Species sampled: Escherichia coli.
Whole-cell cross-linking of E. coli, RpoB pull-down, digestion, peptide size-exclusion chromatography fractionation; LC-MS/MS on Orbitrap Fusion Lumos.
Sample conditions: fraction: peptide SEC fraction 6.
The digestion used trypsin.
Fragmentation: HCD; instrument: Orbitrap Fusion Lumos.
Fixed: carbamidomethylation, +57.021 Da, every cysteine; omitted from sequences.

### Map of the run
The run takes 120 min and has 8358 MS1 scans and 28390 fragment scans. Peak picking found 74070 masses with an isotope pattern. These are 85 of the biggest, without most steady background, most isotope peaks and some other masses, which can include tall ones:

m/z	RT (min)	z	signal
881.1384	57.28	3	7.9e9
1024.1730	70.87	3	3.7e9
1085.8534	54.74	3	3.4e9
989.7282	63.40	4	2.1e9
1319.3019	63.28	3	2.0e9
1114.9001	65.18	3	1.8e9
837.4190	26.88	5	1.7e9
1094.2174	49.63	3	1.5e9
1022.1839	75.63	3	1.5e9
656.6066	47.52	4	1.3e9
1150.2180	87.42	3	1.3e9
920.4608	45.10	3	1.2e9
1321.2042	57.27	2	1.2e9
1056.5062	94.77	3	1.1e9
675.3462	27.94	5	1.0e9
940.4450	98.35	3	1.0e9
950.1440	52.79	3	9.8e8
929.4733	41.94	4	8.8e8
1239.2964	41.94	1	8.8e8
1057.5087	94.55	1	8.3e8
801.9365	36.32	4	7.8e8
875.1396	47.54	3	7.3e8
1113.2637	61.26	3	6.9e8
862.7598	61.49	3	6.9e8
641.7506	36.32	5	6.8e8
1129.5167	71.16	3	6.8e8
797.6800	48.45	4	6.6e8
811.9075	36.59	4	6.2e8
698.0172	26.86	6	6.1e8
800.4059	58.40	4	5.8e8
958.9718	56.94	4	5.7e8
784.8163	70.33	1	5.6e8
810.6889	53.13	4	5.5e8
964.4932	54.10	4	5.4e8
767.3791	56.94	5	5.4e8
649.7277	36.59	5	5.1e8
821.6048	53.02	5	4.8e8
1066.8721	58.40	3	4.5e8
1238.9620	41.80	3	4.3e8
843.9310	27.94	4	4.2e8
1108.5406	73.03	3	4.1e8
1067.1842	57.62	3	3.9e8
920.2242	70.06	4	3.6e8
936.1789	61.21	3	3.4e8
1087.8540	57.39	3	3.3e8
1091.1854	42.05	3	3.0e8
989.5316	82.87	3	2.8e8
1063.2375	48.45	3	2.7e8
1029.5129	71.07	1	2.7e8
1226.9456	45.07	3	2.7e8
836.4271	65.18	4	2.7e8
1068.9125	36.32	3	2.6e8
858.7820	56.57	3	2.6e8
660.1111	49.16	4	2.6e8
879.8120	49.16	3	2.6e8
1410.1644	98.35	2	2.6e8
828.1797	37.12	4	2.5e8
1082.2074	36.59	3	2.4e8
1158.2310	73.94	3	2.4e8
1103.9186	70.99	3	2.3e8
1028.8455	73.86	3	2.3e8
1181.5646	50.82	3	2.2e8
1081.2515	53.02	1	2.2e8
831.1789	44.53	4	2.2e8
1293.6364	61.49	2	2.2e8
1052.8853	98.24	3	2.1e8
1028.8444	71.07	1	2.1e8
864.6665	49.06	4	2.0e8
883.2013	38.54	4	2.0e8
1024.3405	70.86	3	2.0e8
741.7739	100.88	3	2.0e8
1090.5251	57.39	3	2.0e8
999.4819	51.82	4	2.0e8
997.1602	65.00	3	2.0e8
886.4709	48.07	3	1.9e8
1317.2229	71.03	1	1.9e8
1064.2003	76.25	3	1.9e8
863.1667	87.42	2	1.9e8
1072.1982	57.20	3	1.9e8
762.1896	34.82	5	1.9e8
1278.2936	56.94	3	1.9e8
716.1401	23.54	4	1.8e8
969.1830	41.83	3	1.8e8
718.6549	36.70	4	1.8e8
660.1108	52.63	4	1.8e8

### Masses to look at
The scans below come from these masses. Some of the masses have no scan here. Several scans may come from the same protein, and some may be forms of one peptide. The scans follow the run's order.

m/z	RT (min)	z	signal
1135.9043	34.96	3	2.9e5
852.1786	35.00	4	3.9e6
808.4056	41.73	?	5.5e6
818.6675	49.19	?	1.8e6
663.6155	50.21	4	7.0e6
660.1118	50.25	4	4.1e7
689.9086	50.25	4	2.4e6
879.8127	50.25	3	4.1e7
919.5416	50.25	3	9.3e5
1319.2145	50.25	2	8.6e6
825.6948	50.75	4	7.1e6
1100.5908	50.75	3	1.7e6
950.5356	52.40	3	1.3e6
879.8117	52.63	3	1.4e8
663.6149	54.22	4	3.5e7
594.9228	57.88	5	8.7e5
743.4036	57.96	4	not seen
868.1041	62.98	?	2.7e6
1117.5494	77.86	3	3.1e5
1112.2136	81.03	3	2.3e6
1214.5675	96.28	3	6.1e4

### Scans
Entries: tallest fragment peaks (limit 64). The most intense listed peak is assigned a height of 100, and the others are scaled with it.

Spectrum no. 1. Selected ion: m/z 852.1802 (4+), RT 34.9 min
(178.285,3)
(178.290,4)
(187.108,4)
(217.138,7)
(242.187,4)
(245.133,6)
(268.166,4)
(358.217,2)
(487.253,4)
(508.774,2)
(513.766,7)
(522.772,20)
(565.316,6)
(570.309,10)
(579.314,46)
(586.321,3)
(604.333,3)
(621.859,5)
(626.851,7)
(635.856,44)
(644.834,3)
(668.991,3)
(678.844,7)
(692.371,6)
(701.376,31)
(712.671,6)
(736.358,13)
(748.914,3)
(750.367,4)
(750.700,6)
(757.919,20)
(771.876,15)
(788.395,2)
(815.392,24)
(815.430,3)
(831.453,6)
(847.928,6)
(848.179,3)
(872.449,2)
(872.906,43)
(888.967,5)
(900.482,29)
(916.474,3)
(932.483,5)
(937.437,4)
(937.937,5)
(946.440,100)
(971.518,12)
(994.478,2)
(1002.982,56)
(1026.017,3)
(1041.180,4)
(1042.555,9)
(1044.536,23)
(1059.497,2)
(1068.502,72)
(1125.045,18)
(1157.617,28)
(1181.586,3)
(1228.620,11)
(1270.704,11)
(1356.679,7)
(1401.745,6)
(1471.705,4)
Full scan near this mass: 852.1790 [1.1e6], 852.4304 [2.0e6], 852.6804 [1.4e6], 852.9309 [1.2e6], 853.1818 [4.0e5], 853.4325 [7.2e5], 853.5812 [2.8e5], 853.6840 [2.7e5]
Candidates:
* VSVGDKTQTGALIMIFDSADGAADAAPAQAEEKK | 0.99
Protein: Dihydrolipoyllysine-residue acetyltransferase component of pyruvate dehydrogenase complex (aceF, P06959)
Fragment annotation:
946.44 → y19(2+)
1068.50 → y21(2+)
1002.98 → y20(2+)
579.31 → b12(2+)
635.86 → b13(2+)
872.91 → y18(2+)
701.38 → b14(2+)
900.48 → y8
1157.62 → b12
815.39 → y17(2+)
1044.54 → b11
757.92 → b15(2+)
522.77 → b11(2+)
771.88 → y16(2+)
736.36 → y15(2+)
971.52 → y9
1270.70 → b13
1228.62 → y12
570.31 → b12-H2O(2+)
1042.56 → y10
678.84 → y14(2+)
626.85 → b13-H2O(2+)
1356.68 → y14
217.14 → int(IM-CO)
513.77 → b11-H2O(2+)
712.67 → y21(3+)
831.45 → b16(2+)
692.37 → b14-H2O(2+)
1401.75 → b14
750.70 → y22(3+) 13C
245.13 → int(IM)
847.93 → prec-NH3(4+)
937.94 → y19-H2O(2+) 13C
888.97 → b17(2+)
932.48 → b18(2+)
187.11 → b2
487.25 → b10(2+)
268.17 → b3-H2O
937.44 → y19-H2O(2+)
750.37 → y22(3+)
1471.71 → y15
586.32 → b6
815.43 → b8
748.91 → b15-H2O(2+)
604.33 → y5
1181.59 → y23(2+)
848.18 → prec-NH3(4+) 13C
916.47 → b9
668.99 → y20(3+)
994.48 → y20-NH3(2+)
358.22 → int(LIM)
1059.50 → y21-H2O(2+)

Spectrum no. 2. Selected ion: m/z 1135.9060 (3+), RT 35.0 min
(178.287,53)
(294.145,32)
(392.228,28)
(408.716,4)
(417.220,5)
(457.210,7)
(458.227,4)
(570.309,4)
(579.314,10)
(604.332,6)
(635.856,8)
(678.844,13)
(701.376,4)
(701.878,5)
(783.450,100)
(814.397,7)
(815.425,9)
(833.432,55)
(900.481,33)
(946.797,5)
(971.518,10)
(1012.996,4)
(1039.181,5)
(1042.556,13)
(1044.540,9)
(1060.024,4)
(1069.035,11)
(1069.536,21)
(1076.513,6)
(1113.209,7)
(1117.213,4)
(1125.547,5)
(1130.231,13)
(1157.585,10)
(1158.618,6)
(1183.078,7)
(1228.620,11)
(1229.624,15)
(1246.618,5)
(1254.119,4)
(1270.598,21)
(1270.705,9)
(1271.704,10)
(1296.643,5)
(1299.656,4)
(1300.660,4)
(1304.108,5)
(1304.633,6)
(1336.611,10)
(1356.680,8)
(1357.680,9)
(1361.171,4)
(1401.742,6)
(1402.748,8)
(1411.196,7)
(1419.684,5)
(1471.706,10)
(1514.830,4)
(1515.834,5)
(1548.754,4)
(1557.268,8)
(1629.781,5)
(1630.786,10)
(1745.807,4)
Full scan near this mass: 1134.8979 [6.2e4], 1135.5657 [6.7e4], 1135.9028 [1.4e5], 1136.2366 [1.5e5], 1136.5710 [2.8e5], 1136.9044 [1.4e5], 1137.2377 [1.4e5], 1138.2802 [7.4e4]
The same neutral mass as scan 1, in a different charge state and at about the same time. The peaks in common include scan 1's y5, y8, y9, y10, y12, y14, y14(2+) and y15.
Candidates:
* VSVGDKTQTGALIMIFDSADGAADAAPAQAEEKK | 0.99
Protein: Dihydrolipoyllysine-residue acetyltransferase component of pyruvate dehydrogenase complex (aceF, P06959)
Fragment annotation:
900.48 → y8
1229.62 → y12 13C
1042.56 → y10
1130.23 → prec-NH3(3+)
678.84 → y14(2+)
1228.62 → y12
1157.59 → y11
971.52 → y9
1271.70 → b13 13C
579.31 → b12(2+)
1471.71 → y15
815.43 → b8
1270.71 → b13
1044.54 → b11
1357.68 → y14 13C
635.86 → b13(2+)
1356.68 → y14
1402.75 → b14 13C
1401.74 → b14
604.33 → y5
1515.83 → b15 13C
701.88 → b14(2+) 13C
1629.78 → y17
701.38 → b14(2+)
1300.66 → y13 13C
1514.83 → b15
1299.66 → y13
458.23 → b5
570.31 → b12-H2O(2+)

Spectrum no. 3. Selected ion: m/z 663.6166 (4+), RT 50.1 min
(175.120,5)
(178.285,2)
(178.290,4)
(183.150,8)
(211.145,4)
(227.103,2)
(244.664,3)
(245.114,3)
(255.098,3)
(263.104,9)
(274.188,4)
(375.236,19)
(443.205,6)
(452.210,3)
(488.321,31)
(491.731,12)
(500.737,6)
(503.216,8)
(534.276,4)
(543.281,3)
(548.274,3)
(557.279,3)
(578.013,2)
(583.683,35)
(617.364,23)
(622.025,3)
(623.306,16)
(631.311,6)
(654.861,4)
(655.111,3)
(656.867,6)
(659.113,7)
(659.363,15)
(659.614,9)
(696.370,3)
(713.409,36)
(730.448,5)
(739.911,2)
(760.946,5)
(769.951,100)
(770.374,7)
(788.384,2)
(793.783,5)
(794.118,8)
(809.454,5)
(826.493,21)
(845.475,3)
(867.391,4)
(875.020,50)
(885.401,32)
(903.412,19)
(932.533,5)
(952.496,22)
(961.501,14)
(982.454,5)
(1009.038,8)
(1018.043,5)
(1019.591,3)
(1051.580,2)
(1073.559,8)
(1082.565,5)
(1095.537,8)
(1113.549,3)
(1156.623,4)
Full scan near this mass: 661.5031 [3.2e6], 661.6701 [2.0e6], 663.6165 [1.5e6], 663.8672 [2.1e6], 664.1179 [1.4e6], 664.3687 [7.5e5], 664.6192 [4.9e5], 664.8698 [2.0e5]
Candidates:
* EE[Methyl]KPE[Methyl]FDPILLRPVDDLELTVR | 0.35
* E[Methyl]EKPE[Methyl]FDPILLRPVDDLELTVR | 0.35
* E[Methyl]E[Methyl]KPEFDPILLRPVDDLELTVR | 0.05
* E[Methyl]EK[Methyl]PEFDPILLRPVDDLELTVR | 0.05
The doubt is over which residue is modified.
Protein: DNA-directed RNA polymerase subunit alpha (rpoA, P0A7Z6)
Fragment annotation, assuming the first:
769.95 → y13(2+)
875.02 → y15(2+)
713.41 → y12(2+)
583.68 → y15(3+)
885.40 → b7-H2O
488.32 → y4
617.36 → y5
952.50 → b16-H2O(2+)
826.49 → y14(2+)
375.24 → y3
903.41 → b7
623.31 → b5-H2O
659.36 → prec-NH3(4+)
961.50 → b16(2+)
491.73 → b8-H2O(2+)
263.10 → int(FD)
659.61 → prec-NH3(4+) 13C
1009.04 → b17-H2O(2+)
183.15 → int(PI-CO)
1073.56 → b18-H2O(2+)
503.22 → int(PE[Methyl]FD)
1095.54 → b9-H2O
794.12 → y20(3+) 13C
659.11 → prec-H2O(4+)
770.37 → b6-H2O
443.21 → b7-H2O(2+)
656.87 → y11(2+)
500.74 → b8(2+)
982.45 → b8-H2O
760.95 → y13-H2O(2+)
932.53 → y16(2+)
793.78 → y20(3+)
175.12 → y1
1018.04 → b17(2+)
730.45 → y6
1082.57 → b18(2+)
274.19 → y2
211.15 → int(PI)
1156.62 → y10
845.48 → y7
244.66 → y4(2+)
548.27 → b9-H2O(2+)
557.28 → b9(2+)
255.10 → b2-H2O
245.11 → a2
452.21 → b7(2+)
1113.55 → b9
622.03 → y16(3+)
788.38 → b6

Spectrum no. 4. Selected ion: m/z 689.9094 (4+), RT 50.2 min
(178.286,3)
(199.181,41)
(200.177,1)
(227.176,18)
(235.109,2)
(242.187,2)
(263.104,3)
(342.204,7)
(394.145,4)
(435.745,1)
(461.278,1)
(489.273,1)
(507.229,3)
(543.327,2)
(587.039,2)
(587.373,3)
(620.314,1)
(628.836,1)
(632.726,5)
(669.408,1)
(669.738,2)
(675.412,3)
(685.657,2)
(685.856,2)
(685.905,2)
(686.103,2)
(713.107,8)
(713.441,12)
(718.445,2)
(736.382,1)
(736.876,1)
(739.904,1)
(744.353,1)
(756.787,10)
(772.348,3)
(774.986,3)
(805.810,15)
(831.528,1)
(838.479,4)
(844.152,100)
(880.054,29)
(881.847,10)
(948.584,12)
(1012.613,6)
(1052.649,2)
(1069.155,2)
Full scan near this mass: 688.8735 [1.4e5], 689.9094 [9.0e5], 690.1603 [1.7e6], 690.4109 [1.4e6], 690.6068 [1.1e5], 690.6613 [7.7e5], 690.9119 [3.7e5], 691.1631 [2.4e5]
Candidates:
* LIDFMLQHPILINRPIVVTPLGTR | 0.99
Protein: Arsenate reductase (arsC, P0AB96)
Fragment annotation:
844.15 → y22(3+)
199.18 → a2
880.05 → y16(2+)
227.18 → b2
805.81 → y21(3+)
713.44 → y19(3+) 13C
948.58 → y17(2+)
756.79 → y20(3+)
881.85 → y23(3+)
713.11 → y19(3+)
342.20 → b3
1012.61 → y18(2+)
632.73 → y17(3+)
394.15 → int(DFM)
774.99 → y14(2+)
507.23 → int(IDFM)
675.41 → y18(3+)
263.10 → int(DF)
587.37 → y16(3+) 13C
1069.16 → y19(2+)
685.66 → prec-NH3(4+)
1052.65 → y10
587.04 → y16(3+)
718.45 → y13(2+)
685.91 → prec-NH3(4+) 13C
543.33 → y5
235.11 → int(DF-CO)
489.27 → b4
831.53 → y15(2+)
461.28 → a4
620.31 → b5

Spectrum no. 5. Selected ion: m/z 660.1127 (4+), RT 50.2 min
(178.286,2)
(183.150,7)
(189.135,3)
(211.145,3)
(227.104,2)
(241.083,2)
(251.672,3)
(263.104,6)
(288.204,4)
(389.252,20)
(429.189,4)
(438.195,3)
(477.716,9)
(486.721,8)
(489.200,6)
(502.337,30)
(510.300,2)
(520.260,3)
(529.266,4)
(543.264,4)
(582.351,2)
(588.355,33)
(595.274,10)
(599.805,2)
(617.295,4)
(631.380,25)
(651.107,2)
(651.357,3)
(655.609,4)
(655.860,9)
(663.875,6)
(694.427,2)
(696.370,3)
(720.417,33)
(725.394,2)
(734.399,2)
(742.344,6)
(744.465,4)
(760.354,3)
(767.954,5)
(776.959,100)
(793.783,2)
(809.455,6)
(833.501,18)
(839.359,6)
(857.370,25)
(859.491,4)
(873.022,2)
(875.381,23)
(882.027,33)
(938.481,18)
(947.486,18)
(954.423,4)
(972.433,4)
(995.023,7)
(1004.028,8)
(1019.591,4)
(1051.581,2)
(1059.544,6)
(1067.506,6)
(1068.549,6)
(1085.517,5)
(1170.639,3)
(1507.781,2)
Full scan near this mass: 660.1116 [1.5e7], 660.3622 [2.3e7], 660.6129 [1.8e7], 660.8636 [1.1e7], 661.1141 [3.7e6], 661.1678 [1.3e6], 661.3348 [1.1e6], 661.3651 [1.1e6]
Candidates:
* EEKPEFDPILLRPVDDLELTVR[Methyl] | 0.90
Protein: DNA-directed RNA polymerase subunit alpha (rpoA, P0A7Z6)
Fragment annotation:
776.96 → y13(2+)
588.36 → y15(3+)
720.42 → y12(2+)
882.03 → y15(2+)
502.34 → y4
631.38 → y5
857.37 → b7-H2O
875.38 → b7
389.25 → y3
833.50 → y14(2+)
938.48 → b16-H2O(2+)
947.49 → b16(2+)
595.27 → b5-H2O
477.72 → b8-H2O(2+)
655.86 → prec-NH3(4+)
486.72 → b8(2+)
1004.03 → b17(2+)
995.02 → b17-H2O(2+)
183.15 → int(PI-CO)
742.34 → b6-H2O
263.10 → int(FD)
489.20 → int(PEFD)
1068.55 → b18(2+)
663.88 → y11(2+)
1067.51 → b9-H2O
1059.54 → b18-H2O(2+)
767.95 → y13-H2O(2+)
1085.52 → b9
655.61 → prec-H2O(4+)
954.42 → b8-H2O
288.20 → y2
543.26 → b9(2+)
972.43 → b8
429.19 → b7-H2O(2+)
744.47 → y6
859.49 → y7
1170.64 → y10
251.67 → y4(2+)
211.15 → int(PI)
438.20 → b7(2+)
760.35 → b6
189.14 → y1
793.78 → y20(3+)
599.81 → b10(2+)
241.08 → b2-H2O
725.39 → b12-H2O(2+)
734.40 → b12(2+)
227.10 → int(PE)
873.02 → y15-H2O(2+)

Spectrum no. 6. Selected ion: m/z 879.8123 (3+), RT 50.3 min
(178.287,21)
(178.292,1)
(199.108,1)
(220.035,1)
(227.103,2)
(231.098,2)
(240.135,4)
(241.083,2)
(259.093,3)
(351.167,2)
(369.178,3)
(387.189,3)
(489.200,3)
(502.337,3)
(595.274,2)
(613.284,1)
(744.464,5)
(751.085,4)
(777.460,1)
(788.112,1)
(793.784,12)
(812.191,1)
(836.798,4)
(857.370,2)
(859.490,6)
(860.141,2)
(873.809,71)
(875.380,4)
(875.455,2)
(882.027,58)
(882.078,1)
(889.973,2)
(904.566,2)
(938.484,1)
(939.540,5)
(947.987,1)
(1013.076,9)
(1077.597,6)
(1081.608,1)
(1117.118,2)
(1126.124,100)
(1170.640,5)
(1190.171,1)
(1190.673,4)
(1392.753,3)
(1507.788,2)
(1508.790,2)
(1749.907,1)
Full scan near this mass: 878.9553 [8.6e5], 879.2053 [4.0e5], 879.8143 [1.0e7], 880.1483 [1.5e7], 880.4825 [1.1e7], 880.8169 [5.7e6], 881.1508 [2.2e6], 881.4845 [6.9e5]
Candidates:
* EEKPEFDPILLRPVDDLELTVR[Methyl] | 0.20
* EEKPEFDPILLRPVDDLE[Methyl]LTVR | 0.15
The doubt is over which residue is modified.
Protein: DNA-directed RNA polymerase subunit alpha (rpoA, P0A7Z6), if the peptide is right
Fragment annotation, assuming the first:
1126.12 → y19(2+)
873.81 → prec-H2O(3+)
882.03 → y15(2+)
793.78 → y20(3+)
1013.08 → y17(2+)
859.49 → y7
1077.60 → y18(2+)
744.46 → y6
1170.64 → y10
939.54 → y16(2+)
875.38 → b7
836.80 → y21(3+)
751.09 → y19(3+)
1190.67 → y20(2+) 13C
489.20 → int(PEFD)
369.18 → b3-H2O
387.19 → b3
259.09 → b2
502.34 → y4
857.37 → b7-H2O
1117.12 → y19-H2O(2+)
241.08 → b2-H2O
231.10 → a2
889.97 → b15(2+)
227.10 → int(PE)
595.27 → b5-H2O
1190.17 → y20(2+)
938.48 → b16-H2O(2+)
199.11 → int(PE-CO)
613.28 → b5

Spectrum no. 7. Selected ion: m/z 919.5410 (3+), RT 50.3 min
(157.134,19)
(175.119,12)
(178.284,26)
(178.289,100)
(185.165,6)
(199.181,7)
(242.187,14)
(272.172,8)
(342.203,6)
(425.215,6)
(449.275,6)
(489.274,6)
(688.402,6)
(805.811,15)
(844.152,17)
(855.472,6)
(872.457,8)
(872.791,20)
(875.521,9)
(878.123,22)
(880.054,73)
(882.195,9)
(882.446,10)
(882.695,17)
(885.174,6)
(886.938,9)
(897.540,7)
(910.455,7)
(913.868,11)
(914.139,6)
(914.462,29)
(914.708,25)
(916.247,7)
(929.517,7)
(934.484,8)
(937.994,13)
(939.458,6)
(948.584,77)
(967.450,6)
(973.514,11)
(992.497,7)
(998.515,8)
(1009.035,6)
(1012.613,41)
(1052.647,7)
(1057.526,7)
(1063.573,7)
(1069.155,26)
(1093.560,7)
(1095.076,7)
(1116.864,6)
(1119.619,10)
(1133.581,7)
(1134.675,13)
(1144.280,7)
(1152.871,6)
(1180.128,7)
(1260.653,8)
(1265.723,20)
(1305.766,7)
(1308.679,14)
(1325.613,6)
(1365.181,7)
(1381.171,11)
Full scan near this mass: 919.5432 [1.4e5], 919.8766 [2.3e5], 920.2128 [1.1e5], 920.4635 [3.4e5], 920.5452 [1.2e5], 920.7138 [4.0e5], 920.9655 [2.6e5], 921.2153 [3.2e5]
The same neutral mass as scan 4, in a different charge state and at about the same time. Shared peaks include scan 4's b4, y10, y16(2+), y17(2+), y18(2+), y19(2+), y21(3+) and y22(3+).
Candidates:
* LIDFMLQHPILINRPIVVTPLGTR | 0.90
Protein: Arsenate reductase (arsC, P0AB96)
Fragment annotation:
948.58 → y17(2+)
880.05 → y16(2+)
1012.61 → y18(2+)
1069.16 → y19(2+)
1265.72 → y22(2+)
844.15 → y22(3+)
805.81 → y21(3+)
1134.68 → y20(2+)
175.12 → y1
913.87 → prec-NH3(3+)
998.52 → b8
1305.77 → y12-NH3
1052.65 → y10
199.18 → a2
342.20 → b3
489.27 → b4

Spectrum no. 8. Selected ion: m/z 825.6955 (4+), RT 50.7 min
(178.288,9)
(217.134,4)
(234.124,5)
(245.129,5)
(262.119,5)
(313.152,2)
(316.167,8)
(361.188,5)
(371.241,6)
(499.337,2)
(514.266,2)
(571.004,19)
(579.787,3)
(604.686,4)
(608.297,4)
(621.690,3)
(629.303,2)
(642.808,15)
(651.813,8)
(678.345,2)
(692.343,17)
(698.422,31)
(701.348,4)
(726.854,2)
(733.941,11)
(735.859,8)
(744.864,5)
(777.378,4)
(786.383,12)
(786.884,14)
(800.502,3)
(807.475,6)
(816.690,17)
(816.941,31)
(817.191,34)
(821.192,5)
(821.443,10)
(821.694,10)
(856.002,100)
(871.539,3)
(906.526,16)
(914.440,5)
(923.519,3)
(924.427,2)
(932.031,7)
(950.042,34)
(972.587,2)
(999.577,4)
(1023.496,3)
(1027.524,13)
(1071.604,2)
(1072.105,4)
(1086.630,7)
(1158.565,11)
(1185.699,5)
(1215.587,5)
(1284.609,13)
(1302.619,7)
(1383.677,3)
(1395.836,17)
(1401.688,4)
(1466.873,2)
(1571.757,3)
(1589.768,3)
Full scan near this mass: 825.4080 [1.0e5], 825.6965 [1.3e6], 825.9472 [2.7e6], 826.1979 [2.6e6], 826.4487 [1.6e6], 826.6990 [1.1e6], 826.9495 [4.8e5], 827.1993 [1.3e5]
Candidates:
* NFVLSHTDLMGSVSTPFAPIVNTATSLKPVR | 0.99
Protein: Anaerobic glycerol-3-phosphate dehydrogenase subunit C (glpC, P0A997)
Fragment annotation:
856.00 → y16(2+)
950.04 → y18(2+)
698.42 → y13(2+)
571.00 → y16(3+)
1395.84 → y13
692.34 → b13-H2O(2+)
906.53 → y17(2+)
642.81 → b12-H2O(2+)
786.88 → b15-H2O(2+) 13C
1284.61 → b12-H2O
1027.52 → b9
786.38 → b15-H2O(2+)
733.94 → y14(2+)
1158.57 → b10
821.69 → prec-NH3(4+) 13C
821.44 → prec-NH3(4+)
316.17 → int(PFA)
651.81 → b12(2+)
735.86 → b14-H2O(2+)
1302.62 → b12
1086.63 → y10
371.24 → y3
807.48 → y15(2+)
245.13 → int(PF)
361.19 → b3
744.86 → b14(2+)
821.19 → prec-H2O(4+)
234.12 → a2
1185.70 → y11
262.12 → b2
1215.59 → b11
914.44 → b8
1401.69 → b13
701.35 → b13(2+)
217.13 → int(PF-CO)
608.30 → b11(2+)
1072.11 → y21(2+) 13C
999.58 → y19(2+)
604.69 → y17(3+)
1589.77 → b15
1571.76 → b15-H2O
800.50 → y7
871.54 → y8
1383.68 → b13-H2O
579.79 → b10(2+)
972.59 → y9
499.34 → y4
1071.60 → y21(2+)
1466.87 → y14
514.27 → b9(2+)

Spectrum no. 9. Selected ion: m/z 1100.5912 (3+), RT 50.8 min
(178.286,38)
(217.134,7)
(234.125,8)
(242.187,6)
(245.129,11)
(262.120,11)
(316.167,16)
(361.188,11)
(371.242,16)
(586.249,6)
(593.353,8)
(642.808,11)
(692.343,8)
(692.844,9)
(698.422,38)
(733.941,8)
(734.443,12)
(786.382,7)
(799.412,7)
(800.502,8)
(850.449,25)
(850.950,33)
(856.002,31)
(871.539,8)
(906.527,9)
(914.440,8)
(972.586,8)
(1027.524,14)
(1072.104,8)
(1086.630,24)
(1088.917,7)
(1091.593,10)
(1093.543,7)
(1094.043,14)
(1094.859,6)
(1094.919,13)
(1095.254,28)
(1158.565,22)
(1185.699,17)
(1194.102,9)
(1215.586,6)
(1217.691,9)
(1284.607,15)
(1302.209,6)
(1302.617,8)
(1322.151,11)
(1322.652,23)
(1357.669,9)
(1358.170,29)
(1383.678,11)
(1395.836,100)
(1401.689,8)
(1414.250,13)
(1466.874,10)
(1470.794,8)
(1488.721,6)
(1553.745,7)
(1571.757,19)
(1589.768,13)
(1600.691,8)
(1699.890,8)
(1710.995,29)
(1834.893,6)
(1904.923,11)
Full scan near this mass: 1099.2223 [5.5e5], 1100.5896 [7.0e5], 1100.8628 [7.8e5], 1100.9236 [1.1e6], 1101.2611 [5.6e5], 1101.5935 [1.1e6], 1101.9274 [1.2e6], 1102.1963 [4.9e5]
Same neutral mass as scan 8, in a different charge state and at about the same time. The peaks in common include that scan's y10, y11, y13, y13(2+), y14, y14(2+), y16(2+) and y17(2+).
Candidates:
* NFVLSHTDLMGSVSTPFAPIVNTATSLKPVR | 0.99
Protein: Anaerobic glycerol-3-phosphate dehydrogenase subunit C (glpC, P0A997)
Fragment annotation:
1395.84 → y13
698.42 → y13(2+)
856.00 → y16(2+)
1711.00 → y16
1095.25 → prec-NH3(3+) 13C
1086.63 → y10
1158.57 → b10
1571.76 → b15-H2O
1185.70 → y11
316.17 → int(PFA)
371.24 → y3
1284.61 → b12-H2O
1027.52 → b9
1589.77 → b15
1094.92 → prec-NH3(3+)
734.44 → y14(2+) 13C
642.81 → b12-H2O(2+)
1383.68 → b13-H2O
1904.92 → b18
262.12 → b2
361.19 → b3
245.13 → int(PF)
1466.87 → y14
692.84 → b13-H2O(2+) 13C
906.53 → y17(2+)
800.50 → y7
692.34 → b13-H2O(2+)
1302.62 → b12
914.44 → b8
733.94 → y14(2+)
871.54 → y8
972.59 → y9
234.13 → a2
1401.69 → b13
593.35 → y11(2+)
217.13 → int(PF-CO)
786.38 → b15-H2O(2+)
799.41 → b7
1488.72 → b14
242.19 → int(LK)
1215.59 → b11

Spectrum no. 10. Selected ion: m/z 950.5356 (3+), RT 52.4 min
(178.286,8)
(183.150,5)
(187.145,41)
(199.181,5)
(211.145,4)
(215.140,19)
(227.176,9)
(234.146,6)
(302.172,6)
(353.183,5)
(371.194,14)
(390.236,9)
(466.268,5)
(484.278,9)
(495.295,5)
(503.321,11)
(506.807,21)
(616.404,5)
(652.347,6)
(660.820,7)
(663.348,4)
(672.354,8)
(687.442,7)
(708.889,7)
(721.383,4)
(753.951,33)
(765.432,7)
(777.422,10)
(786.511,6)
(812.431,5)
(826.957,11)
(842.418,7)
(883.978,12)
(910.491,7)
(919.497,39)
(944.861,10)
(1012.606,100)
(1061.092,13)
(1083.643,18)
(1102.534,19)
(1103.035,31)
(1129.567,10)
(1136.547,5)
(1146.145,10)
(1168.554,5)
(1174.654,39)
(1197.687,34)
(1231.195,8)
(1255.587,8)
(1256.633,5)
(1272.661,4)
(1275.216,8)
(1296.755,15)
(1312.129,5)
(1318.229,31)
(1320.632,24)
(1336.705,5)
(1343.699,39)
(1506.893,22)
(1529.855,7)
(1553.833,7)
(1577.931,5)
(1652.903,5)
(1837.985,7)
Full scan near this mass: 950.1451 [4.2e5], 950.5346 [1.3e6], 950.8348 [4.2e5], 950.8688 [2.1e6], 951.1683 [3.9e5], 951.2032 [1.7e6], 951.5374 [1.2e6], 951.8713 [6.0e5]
Candidates:
* TISSIGGLGTTHFAPIVNAPEVAILGVSK | 0.99
Protein: Dihydrolipoyllysine-residue acetyltransferase component of pyruvate dehydrogenase complex (aceF, P06959)
Fragment annotation:
1012.61 → y10
187.15 → a2
919.50 → b19(2+)
1343.70 → b14
1174.65 → y24(2+)
1197.69 → y12
753.95 → y15(2+)
1318.23 → y27(2+)
1506.89 → y15
506.81 → y10(2+)
215.14 → b2
1083.64 → y11
1296.76 → y13
371.19 → b4-H2O
1061.09 → y21(2+)
883.98 → b18(2+)
503.32 → y5
826.96 → b17(2+)
944.86 → prec-NH3(3+)
1146.15 → y23(2+)
777.42 → b16(2+)
484.28 → b5-H2O
390.24 → y4
227.18 → int(IL)
672.35 → b14(2+)
1231.20 → y25(2+)
1837.99 → b19
910.49 → b19-H2O(2+)
687.44 → y7
1553.83 → b16
234.15 → y2
302.17 → b3
786.51 → y8
1577.93 → y16
616.40 → y6
495.30 → int(PIVNA)
183.15 → int(PI-CO)
1652.90 → b17
199.18 → int(IL-CO)
663.35 → b14-H2O(2+)
211.15 → int(PI)
1272.66 → b13

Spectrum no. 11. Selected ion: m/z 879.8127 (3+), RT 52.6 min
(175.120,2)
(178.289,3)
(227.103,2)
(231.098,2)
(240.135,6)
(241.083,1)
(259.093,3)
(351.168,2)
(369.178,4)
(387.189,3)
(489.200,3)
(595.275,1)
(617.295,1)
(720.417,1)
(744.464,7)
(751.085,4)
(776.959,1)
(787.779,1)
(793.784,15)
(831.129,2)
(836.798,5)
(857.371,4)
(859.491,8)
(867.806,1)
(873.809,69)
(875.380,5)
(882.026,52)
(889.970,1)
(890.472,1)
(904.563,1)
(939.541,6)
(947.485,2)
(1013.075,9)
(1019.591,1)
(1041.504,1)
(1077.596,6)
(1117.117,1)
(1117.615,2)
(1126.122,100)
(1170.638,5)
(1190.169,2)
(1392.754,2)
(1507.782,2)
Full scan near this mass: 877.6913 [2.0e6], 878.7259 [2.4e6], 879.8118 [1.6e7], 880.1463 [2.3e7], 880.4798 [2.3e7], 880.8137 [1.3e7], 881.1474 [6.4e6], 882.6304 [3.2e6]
The same neutral mass as scan 5, in a different charge state, but 2 min later. A modification may sit on another residue here, which would move the fragments between the two sites. The peaks in common include scan 5's b16(2+), y6, y7, y10, y12(2+), y13(2+), y15(2+) and y20(3+).
Candidates:
* EEKPEFDPILLRPVDDLE[Methyl]LTVR | 0.80
Protein: DNA-directed RNA polymerase subunit alpha (rpoA, P0A7Z6), if the peptide is right
Fragment annotation:
1126.12 → y19(2+)
873.81 → prec-H2O(3+)
882.03 → y15(2+)
793.78 → y20(3+)
1013.08 → y17(2+)
859.49 → y7
744.46 → y6
939.54 → y16(2+)
1077.60 → y18(2+)
875.38 → b7
1170.64 → y10
836.80 → y21(3+)
751.09 → y19(3+)
857.37 → b7-H2O
369.18 → b3-H2O
489.20 → int(PEFD)
387.19 → b3
259.09 → b2
231.10 → a2
175.12 → y1
227.10 → int(PE)
1190.17 → y20(2+)
1117.62 → y19-NH3(2+)
947.49 → b16(2+)
776.96 → y13(2+)
890.47 → b15(2+) 13C
241.08 → b2-H2O
720.42 → y12(2+)
595.28 → b5-H2O
1117.12 → y19-H2O(2+)
889.97 → b15(2+)

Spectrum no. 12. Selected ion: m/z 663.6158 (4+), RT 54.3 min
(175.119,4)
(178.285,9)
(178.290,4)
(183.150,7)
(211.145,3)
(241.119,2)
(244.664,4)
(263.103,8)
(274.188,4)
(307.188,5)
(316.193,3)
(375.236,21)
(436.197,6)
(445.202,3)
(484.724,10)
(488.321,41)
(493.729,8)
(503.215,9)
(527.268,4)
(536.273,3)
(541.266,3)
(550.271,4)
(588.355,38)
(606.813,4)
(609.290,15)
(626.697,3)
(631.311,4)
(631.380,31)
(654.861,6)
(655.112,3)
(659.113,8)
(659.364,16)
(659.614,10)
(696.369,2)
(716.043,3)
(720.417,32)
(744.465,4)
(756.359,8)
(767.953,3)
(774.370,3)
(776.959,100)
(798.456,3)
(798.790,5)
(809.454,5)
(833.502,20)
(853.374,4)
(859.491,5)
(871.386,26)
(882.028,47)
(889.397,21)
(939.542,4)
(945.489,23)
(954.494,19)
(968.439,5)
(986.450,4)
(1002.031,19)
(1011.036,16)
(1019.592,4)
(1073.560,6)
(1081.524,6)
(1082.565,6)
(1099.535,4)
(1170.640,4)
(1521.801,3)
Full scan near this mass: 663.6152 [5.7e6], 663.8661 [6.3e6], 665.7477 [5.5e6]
Candidates:
* EEKPE[Methyl]FDPILLRPVDDLE[Methyl]LTVR | 0.30
* E[Methyl]EKPEFDPILLRPVDDLE[Methyl]LTVR | 0.30
* EE[Methyl]KPEFDPILLRPVDDLE[Methyl]LTVR | 0.30
The doubt is over which residue is modified.
Protein: DNA-directed RNA polymerase subunit alpha (rpoA, P0A7Z6)
Fragment annotation, assuming the first:
776.96 → y13(2+)
882.03 → y15(2+)
488.32 → y4
588.36 → y15(3+)
720.42 → y12(2+)
631.38 → y5
871.39 → b7-H2O
945.49 → b16-H2O(2+)
889.40 → b7
375.24 → y3
833.50 → y14(2+)
1002.03 → b17-H2O(2+)
954.49 → b16(2+)
659.36 → prec-NH3(4+)
1011.04 → b17(2+)
609.29 → b5-H2O
484.72 → b8-H2O(2+)
659.61 → prec-NH3(4+) 13C
503.22 → int(PE[Methyl]FD)
263.10 → int(FD)
659.11 → prec-H2O(4+)
756.36 → b6-H2O
493.73 → b8(2+)
183.15 → int(PI-CO)
1081.52 → b9-H2O
436.20 → b7-H2O(2+)
1073.56 → b18-H2O(2+)
1082.57 → b18(2+)
798.79 → y20(3+) 13C
307.19 → y5-H2O(2+)
968.44 → b8-H2O
859.49 → y7
939.54 → y16(2+)
175.12 → y1
1170.64 → y10
550.27 → b9(2+)
744.47 → y6
274.19 → y2
244.66 → y4(2+)
986.45 → b8
606.81 → b10(2+)
1099.54 → b9
211.15 → int(PI)
316.19 → y5(2+)
798.46 → y20(3+)
445.20 → b7(2+)
767.95 → y13-H2O(2+)
626.70 → y16(3+)
541.27 → b9-H2O(2+)
774.37 → b6
241.12 → int(PE[Methyl])

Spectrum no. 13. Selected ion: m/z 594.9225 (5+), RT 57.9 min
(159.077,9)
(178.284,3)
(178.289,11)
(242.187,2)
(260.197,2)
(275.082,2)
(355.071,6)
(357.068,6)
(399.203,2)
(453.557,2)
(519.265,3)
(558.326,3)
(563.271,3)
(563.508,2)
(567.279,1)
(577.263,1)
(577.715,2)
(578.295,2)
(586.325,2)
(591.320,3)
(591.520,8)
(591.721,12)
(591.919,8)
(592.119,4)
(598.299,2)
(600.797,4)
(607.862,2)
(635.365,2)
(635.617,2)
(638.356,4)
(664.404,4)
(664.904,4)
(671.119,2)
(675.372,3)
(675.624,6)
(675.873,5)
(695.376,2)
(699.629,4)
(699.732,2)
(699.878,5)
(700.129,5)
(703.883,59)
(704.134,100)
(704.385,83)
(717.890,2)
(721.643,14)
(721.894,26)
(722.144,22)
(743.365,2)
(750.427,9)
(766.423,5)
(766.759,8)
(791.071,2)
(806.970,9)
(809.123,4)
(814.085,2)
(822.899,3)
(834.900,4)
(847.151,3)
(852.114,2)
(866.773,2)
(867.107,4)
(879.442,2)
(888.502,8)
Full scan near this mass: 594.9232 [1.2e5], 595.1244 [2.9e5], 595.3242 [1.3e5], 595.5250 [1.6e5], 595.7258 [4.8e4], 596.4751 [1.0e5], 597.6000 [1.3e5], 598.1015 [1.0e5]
Candidates:
* SANCLKAEAIHYIGDLVQRTEVELLK | 0.99
Protein: DNA-directed RNA polymerase subunit alpha (rpoA, P0A7Z6)
Fragment annotation:
591.72 → prec-NH3(5+) 13C
750.43 → y13(2+)
159.08 → b2
806.97 → y14(2+)
591.52 → prec-NH3(5+)
766.76 → y20(3+) 13C
888.50 → y15(2+)
591.92 → prec-NH3(5+) 13C2
766.42 → y20(3+)
592.12 → prec-NH3(5+) 13C3
664.90 → y11(2+) 13C
809.12 → y21(3+)
664.40 → y11(2+)
638.36 → y16(3+)
867.11 → b23(3+) 13C
558.33 → y9(2+)
591.32 → prec-H2O(5+)
453.56 → b12(3+)
260.20 → y2
699.73 → y18(3+)
607.86 → y10(2+)
598.30 → b11(2+)
399.20 → b11(3+)
866.77 → b23(3+)
242.19 → y2-H2O

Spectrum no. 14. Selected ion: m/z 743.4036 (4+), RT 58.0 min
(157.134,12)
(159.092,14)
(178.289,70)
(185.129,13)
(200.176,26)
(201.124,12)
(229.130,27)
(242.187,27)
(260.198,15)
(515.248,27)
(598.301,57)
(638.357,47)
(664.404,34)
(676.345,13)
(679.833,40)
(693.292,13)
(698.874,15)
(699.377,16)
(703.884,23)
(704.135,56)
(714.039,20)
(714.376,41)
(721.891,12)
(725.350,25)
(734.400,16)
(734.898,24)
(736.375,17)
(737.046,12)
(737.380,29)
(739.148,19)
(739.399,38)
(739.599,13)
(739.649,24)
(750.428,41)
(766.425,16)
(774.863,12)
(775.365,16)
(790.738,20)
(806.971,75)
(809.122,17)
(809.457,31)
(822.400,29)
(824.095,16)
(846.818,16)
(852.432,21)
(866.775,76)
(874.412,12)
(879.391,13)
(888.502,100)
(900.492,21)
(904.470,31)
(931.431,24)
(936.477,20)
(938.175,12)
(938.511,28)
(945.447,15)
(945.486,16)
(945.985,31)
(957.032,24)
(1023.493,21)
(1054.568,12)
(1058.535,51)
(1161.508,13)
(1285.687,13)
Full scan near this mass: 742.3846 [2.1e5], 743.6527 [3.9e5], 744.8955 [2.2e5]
The same neutral mass as scan 13, in a different charge state and at about the same time. Shared peaks include that scan's y2, y11(2+), y13(2+), y14(2+), y15(2+), y16(3+), y20(3+) and y21(3+).
Candidates:
* SANCLKAEAIHYIGDLVQRTEVELLK | 0.99
Protein: DNA-directed RNA polymerase subunit alpha (rpoA, P0A7Z6)
Fragment annotation:
888.50 → y15(2+)
866.78 → b23(3+)
806.97 → y14(2+)
598.30 → b11(2+)
704.14 → y24(4+) 13C
1058.54 → b10
638.36 → y16(3+)
750.43 → y13(2+)
714.38 → b19(3+) 13C
679.83 → b12(2+)
739.40 → prec-NH3(4+) 13C
664.40 → y11(2+)
809.46 → y21(3+) 13C
904.47 → b24(3+)
822.40 → b15(2+)
938.51 → y24(3+) 13C
242.19 → y2-H2O
739.65 → prec-NH3(4+) 13C2
957.03 → y16(2+)
703.88 → y24(4+)
790.74 → b21(3+)
714.04 → b19(3+)
739.15 → prec-NH3(4+)
736.38 → b13(2+)
809.12 → y21(3+)
846.82 → y22(3+)
766.43 → y20(3+)
260.20 → y2
945.45 → b9
185.13 → int(AI)
157.13 → int(AI-CO)
874.41 → b8
938.18 → y24(3+)

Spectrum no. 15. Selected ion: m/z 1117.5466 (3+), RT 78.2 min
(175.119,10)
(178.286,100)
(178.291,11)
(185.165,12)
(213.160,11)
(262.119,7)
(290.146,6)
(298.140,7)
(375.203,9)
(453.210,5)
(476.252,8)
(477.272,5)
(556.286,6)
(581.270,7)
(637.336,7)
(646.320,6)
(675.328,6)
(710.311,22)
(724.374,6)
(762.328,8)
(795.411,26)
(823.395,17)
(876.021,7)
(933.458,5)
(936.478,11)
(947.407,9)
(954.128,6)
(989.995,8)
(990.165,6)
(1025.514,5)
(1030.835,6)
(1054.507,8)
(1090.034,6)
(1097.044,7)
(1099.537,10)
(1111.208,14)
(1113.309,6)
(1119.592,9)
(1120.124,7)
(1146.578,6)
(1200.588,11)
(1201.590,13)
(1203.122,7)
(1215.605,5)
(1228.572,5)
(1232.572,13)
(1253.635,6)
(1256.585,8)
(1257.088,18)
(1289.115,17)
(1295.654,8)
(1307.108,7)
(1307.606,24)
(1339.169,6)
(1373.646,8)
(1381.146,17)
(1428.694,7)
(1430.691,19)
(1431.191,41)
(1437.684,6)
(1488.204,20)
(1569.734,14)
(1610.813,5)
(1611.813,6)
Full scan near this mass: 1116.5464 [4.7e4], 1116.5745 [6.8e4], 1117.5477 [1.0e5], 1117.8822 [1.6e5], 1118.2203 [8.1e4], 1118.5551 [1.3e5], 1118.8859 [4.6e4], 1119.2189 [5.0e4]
Candidates:
* IVYDPSVISYEQLLQVFWENHDPAQGM[Oxidation]R | 0.90
Protein: Peptide methionine sulfoxide reductase MsrA (msrA, Q8XCG3)
Fragment annotation:
1431.19 → y24(2+) 13C
1488.20 → y25(2+)
1430.69 → y24(2+)
1289.12 → y21(2+)
1569.73 → y26(2+)
1232.57 → y20(2+)
185.17 → a2
213.16 → b2
175.12 → y1
1373.65 → y23-NH3(2+)

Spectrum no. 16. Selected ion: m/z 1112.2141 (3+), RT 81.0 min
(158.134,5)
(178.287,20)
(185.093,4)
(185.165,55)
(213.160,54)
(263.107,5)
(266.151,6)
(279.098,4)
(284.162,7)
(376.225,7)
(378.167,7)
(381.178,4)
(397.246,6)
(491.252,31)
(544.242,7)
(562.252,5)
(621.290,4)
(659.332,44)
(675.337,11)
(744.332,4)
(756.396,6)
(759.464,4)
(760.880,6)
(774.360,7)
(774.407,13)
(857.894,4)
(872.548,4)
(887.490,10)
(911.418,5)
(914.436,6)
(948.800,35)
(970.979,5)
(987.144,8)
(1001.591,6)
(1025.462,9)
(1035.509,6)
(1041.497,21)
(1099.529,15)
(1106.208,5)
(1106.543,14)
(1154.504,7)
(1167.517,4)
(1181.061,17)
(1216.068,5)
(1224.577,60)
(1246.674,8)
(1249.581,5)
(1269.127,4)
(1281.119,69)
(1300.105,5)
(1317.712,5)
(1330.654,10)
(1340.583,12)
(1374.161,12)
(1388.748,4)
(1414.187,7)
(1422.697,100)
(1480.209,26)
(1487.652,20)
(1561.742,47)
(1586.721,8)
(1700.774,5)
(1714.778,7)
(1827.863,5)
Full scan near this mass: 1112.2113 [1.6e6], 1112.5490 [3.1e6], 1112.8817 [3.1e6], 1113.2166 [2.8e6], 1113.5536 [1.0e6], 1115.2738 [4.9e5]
Relative to scan 15, this peptide measures about 16.00 Da lighter. The peaks in common include scan 15's b2. Shifted by that mass, divided by the ion's charge: scan 15's y20(2+) to 1224.58, y25(2+) to 1480.21, y26(2+) to 1561.74.
Candidates:
* IVYDPSVISYEQLLQVFWENHDPAQGMR | 0.99
Protein: Peptide methionine sulfoxide reductase MsrA (msrA, Q8XCG3)
Fragment annotation:
1422.70 → b24(2+)
1224.58 → y20(2+)
185.17 → a2
213.16 → b2
1561.74 → y26(2+)
659.33 → y6
491.25 → b4
1480.21 → y25(2+)
1041.50 → y26(3+)
1487.65 → y12
1181.06 → y19(2+)
1099.53 → y18(2+)
1106.54 → prec-NH3(3+)
774.41 → b7
1374.16 → y23(2+)
1340.58 → y11
675.34 → b6
1330.65 → y22(2+)
887.49 → b8
1025.46 → y9
1586.72 → y13
987.14 → y25(3+)
284.16 → int(PSV)
376.23 → b3
378.17 → int(VYD)
1714.78 → y14
1154.50 → y10
774.36 → y7
1414.19 → b24-NH3(2+)
756.40 → b7-H2O
266.15 → int(PSV-H2O)
914.44 → y15(2+)
397.25 → int(PSVI)
1216.07 → y20-NH3(2+)
1827.86 → y15
1106.21 → prec-H2O(3+)
970.98 → y16(2+)
911.42 → y8
279.10 → int(YD)
185.09 → int(PS)
744.33 → y12(2+)
857.89 → y14(2+)

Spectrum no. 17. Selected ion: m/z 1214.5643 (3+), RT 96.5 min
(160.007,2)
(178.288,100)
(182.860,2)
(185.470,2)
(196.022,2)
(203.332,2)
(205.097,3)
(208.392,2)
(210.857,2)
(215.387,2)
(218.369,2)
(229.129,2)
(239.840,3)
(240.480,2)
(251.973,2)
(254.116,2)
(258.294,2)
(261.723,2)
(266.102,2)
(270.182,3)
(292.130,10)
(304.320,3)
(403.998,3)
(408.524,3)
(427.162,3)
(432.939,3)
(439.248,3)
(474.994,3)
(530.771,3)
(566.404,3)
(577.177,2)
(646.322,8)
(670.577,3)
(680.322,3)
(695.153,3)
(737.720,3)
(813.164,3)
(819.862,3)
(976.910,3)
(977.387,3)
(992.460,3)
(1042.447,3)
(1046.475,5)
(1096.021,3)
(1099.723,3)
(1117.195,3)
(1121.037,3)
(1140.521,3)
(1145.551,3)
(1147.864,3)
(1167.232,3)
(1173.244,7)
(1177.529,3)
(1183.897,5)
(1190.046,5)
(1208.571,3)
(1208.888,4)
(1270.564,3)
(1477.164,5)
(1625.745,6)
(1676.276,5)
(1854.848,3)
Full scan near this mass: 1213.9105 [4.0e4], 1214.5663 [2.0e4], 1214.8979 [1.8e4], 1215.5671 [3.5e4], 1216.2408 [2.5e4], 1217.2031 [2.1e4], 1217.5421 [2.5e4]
Candidates: no confident match

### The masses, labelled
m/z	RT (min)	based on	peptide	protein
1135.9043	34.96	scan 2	VSVGDKTQTGALIMIFDSADGAADAAPAQAEEKK	aceF
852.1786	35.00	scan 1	VSVGDKTQTGALIMIFDSADGAADAAPAQAEEKK	aceF
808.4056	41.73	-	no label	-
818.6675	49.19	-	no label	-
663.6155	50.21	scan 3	EE[Methyl]KPE[Methyl]FDPILLRPVDDLELTVR (site uncertain)	rpoA
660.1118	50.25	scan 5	EEKPEFDPILLRPVDDLELTVR[Methyl]	rpoA
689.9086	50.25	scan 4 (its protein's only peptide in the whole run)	LIDFMLQHPILINRPIVVTPLGTR	arsC (rests on one peptide)
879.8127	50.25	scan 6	EEKPEFDPILLRPVDDLELTVR[Methyl] (only a guess)	rpoA, if the peptide is right
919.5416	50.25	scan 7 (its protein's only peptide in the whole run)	LIDFMLQHPILINRPIVVTPLGTR	arsC (rests on one peptide)
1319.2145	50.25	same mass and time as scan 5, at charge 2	EEKPEFDPILLRPVDDLELTVR[Methyl]	rpoA
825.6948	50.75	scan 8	NFVLSHTDLMGSVSTPFAPIVNTATSLKPVR	glpC
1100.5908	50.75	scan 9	NFVLSHTDLMGSVSTPFAPIVNTATSLKPVR	glpC
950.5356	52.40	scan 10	TISSIGGLGTTHFAPIVNAPEVAILGVSK	aceF
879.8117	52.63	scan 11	EEKPEFDPILLRPVDDLE[Methyl]LTVR (uncertain)	rpoA, if the peptide is right
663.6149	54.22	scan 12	EEKPE[Methyl]FDPILLRPVDDLE[Methyl]LTVR (site uncertain)	rpoA
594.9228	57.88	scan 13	SANCLKAEAIHYIGDLVQRTEVELLK	rpoA
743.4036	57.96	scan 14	SANCLKAEAIHYIGDLVQRTEVELLK	rpoA
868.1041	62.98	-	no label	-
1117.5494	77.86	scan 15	IVYDPSVISYEQLLQVFWENHDPAQGM[Oxidation]R	msrA
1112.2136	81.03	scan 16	IVYDPSVISYEQLLQVFWENHDPAQGMR	msrA
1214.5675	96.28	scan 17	no label	-

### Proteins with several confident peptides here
- Scans 1, 2 and 10: 2 peptides of Dihydrolipoyllysine-residue acetyltransferase component of pyruvate dehydrogenase complex (aceF, P06959). These scans cover residues 59-92 and 549-577 of its 630 residues.
- Scans 3, 5, 12, 13 and 14: 2 peptides of DNA-directed RNA polymerase subunit alpha (rpoA, P0A7Z6). These scans cover residues 244-291 of its 329 residues. Scans 6 and 11 may belong here too.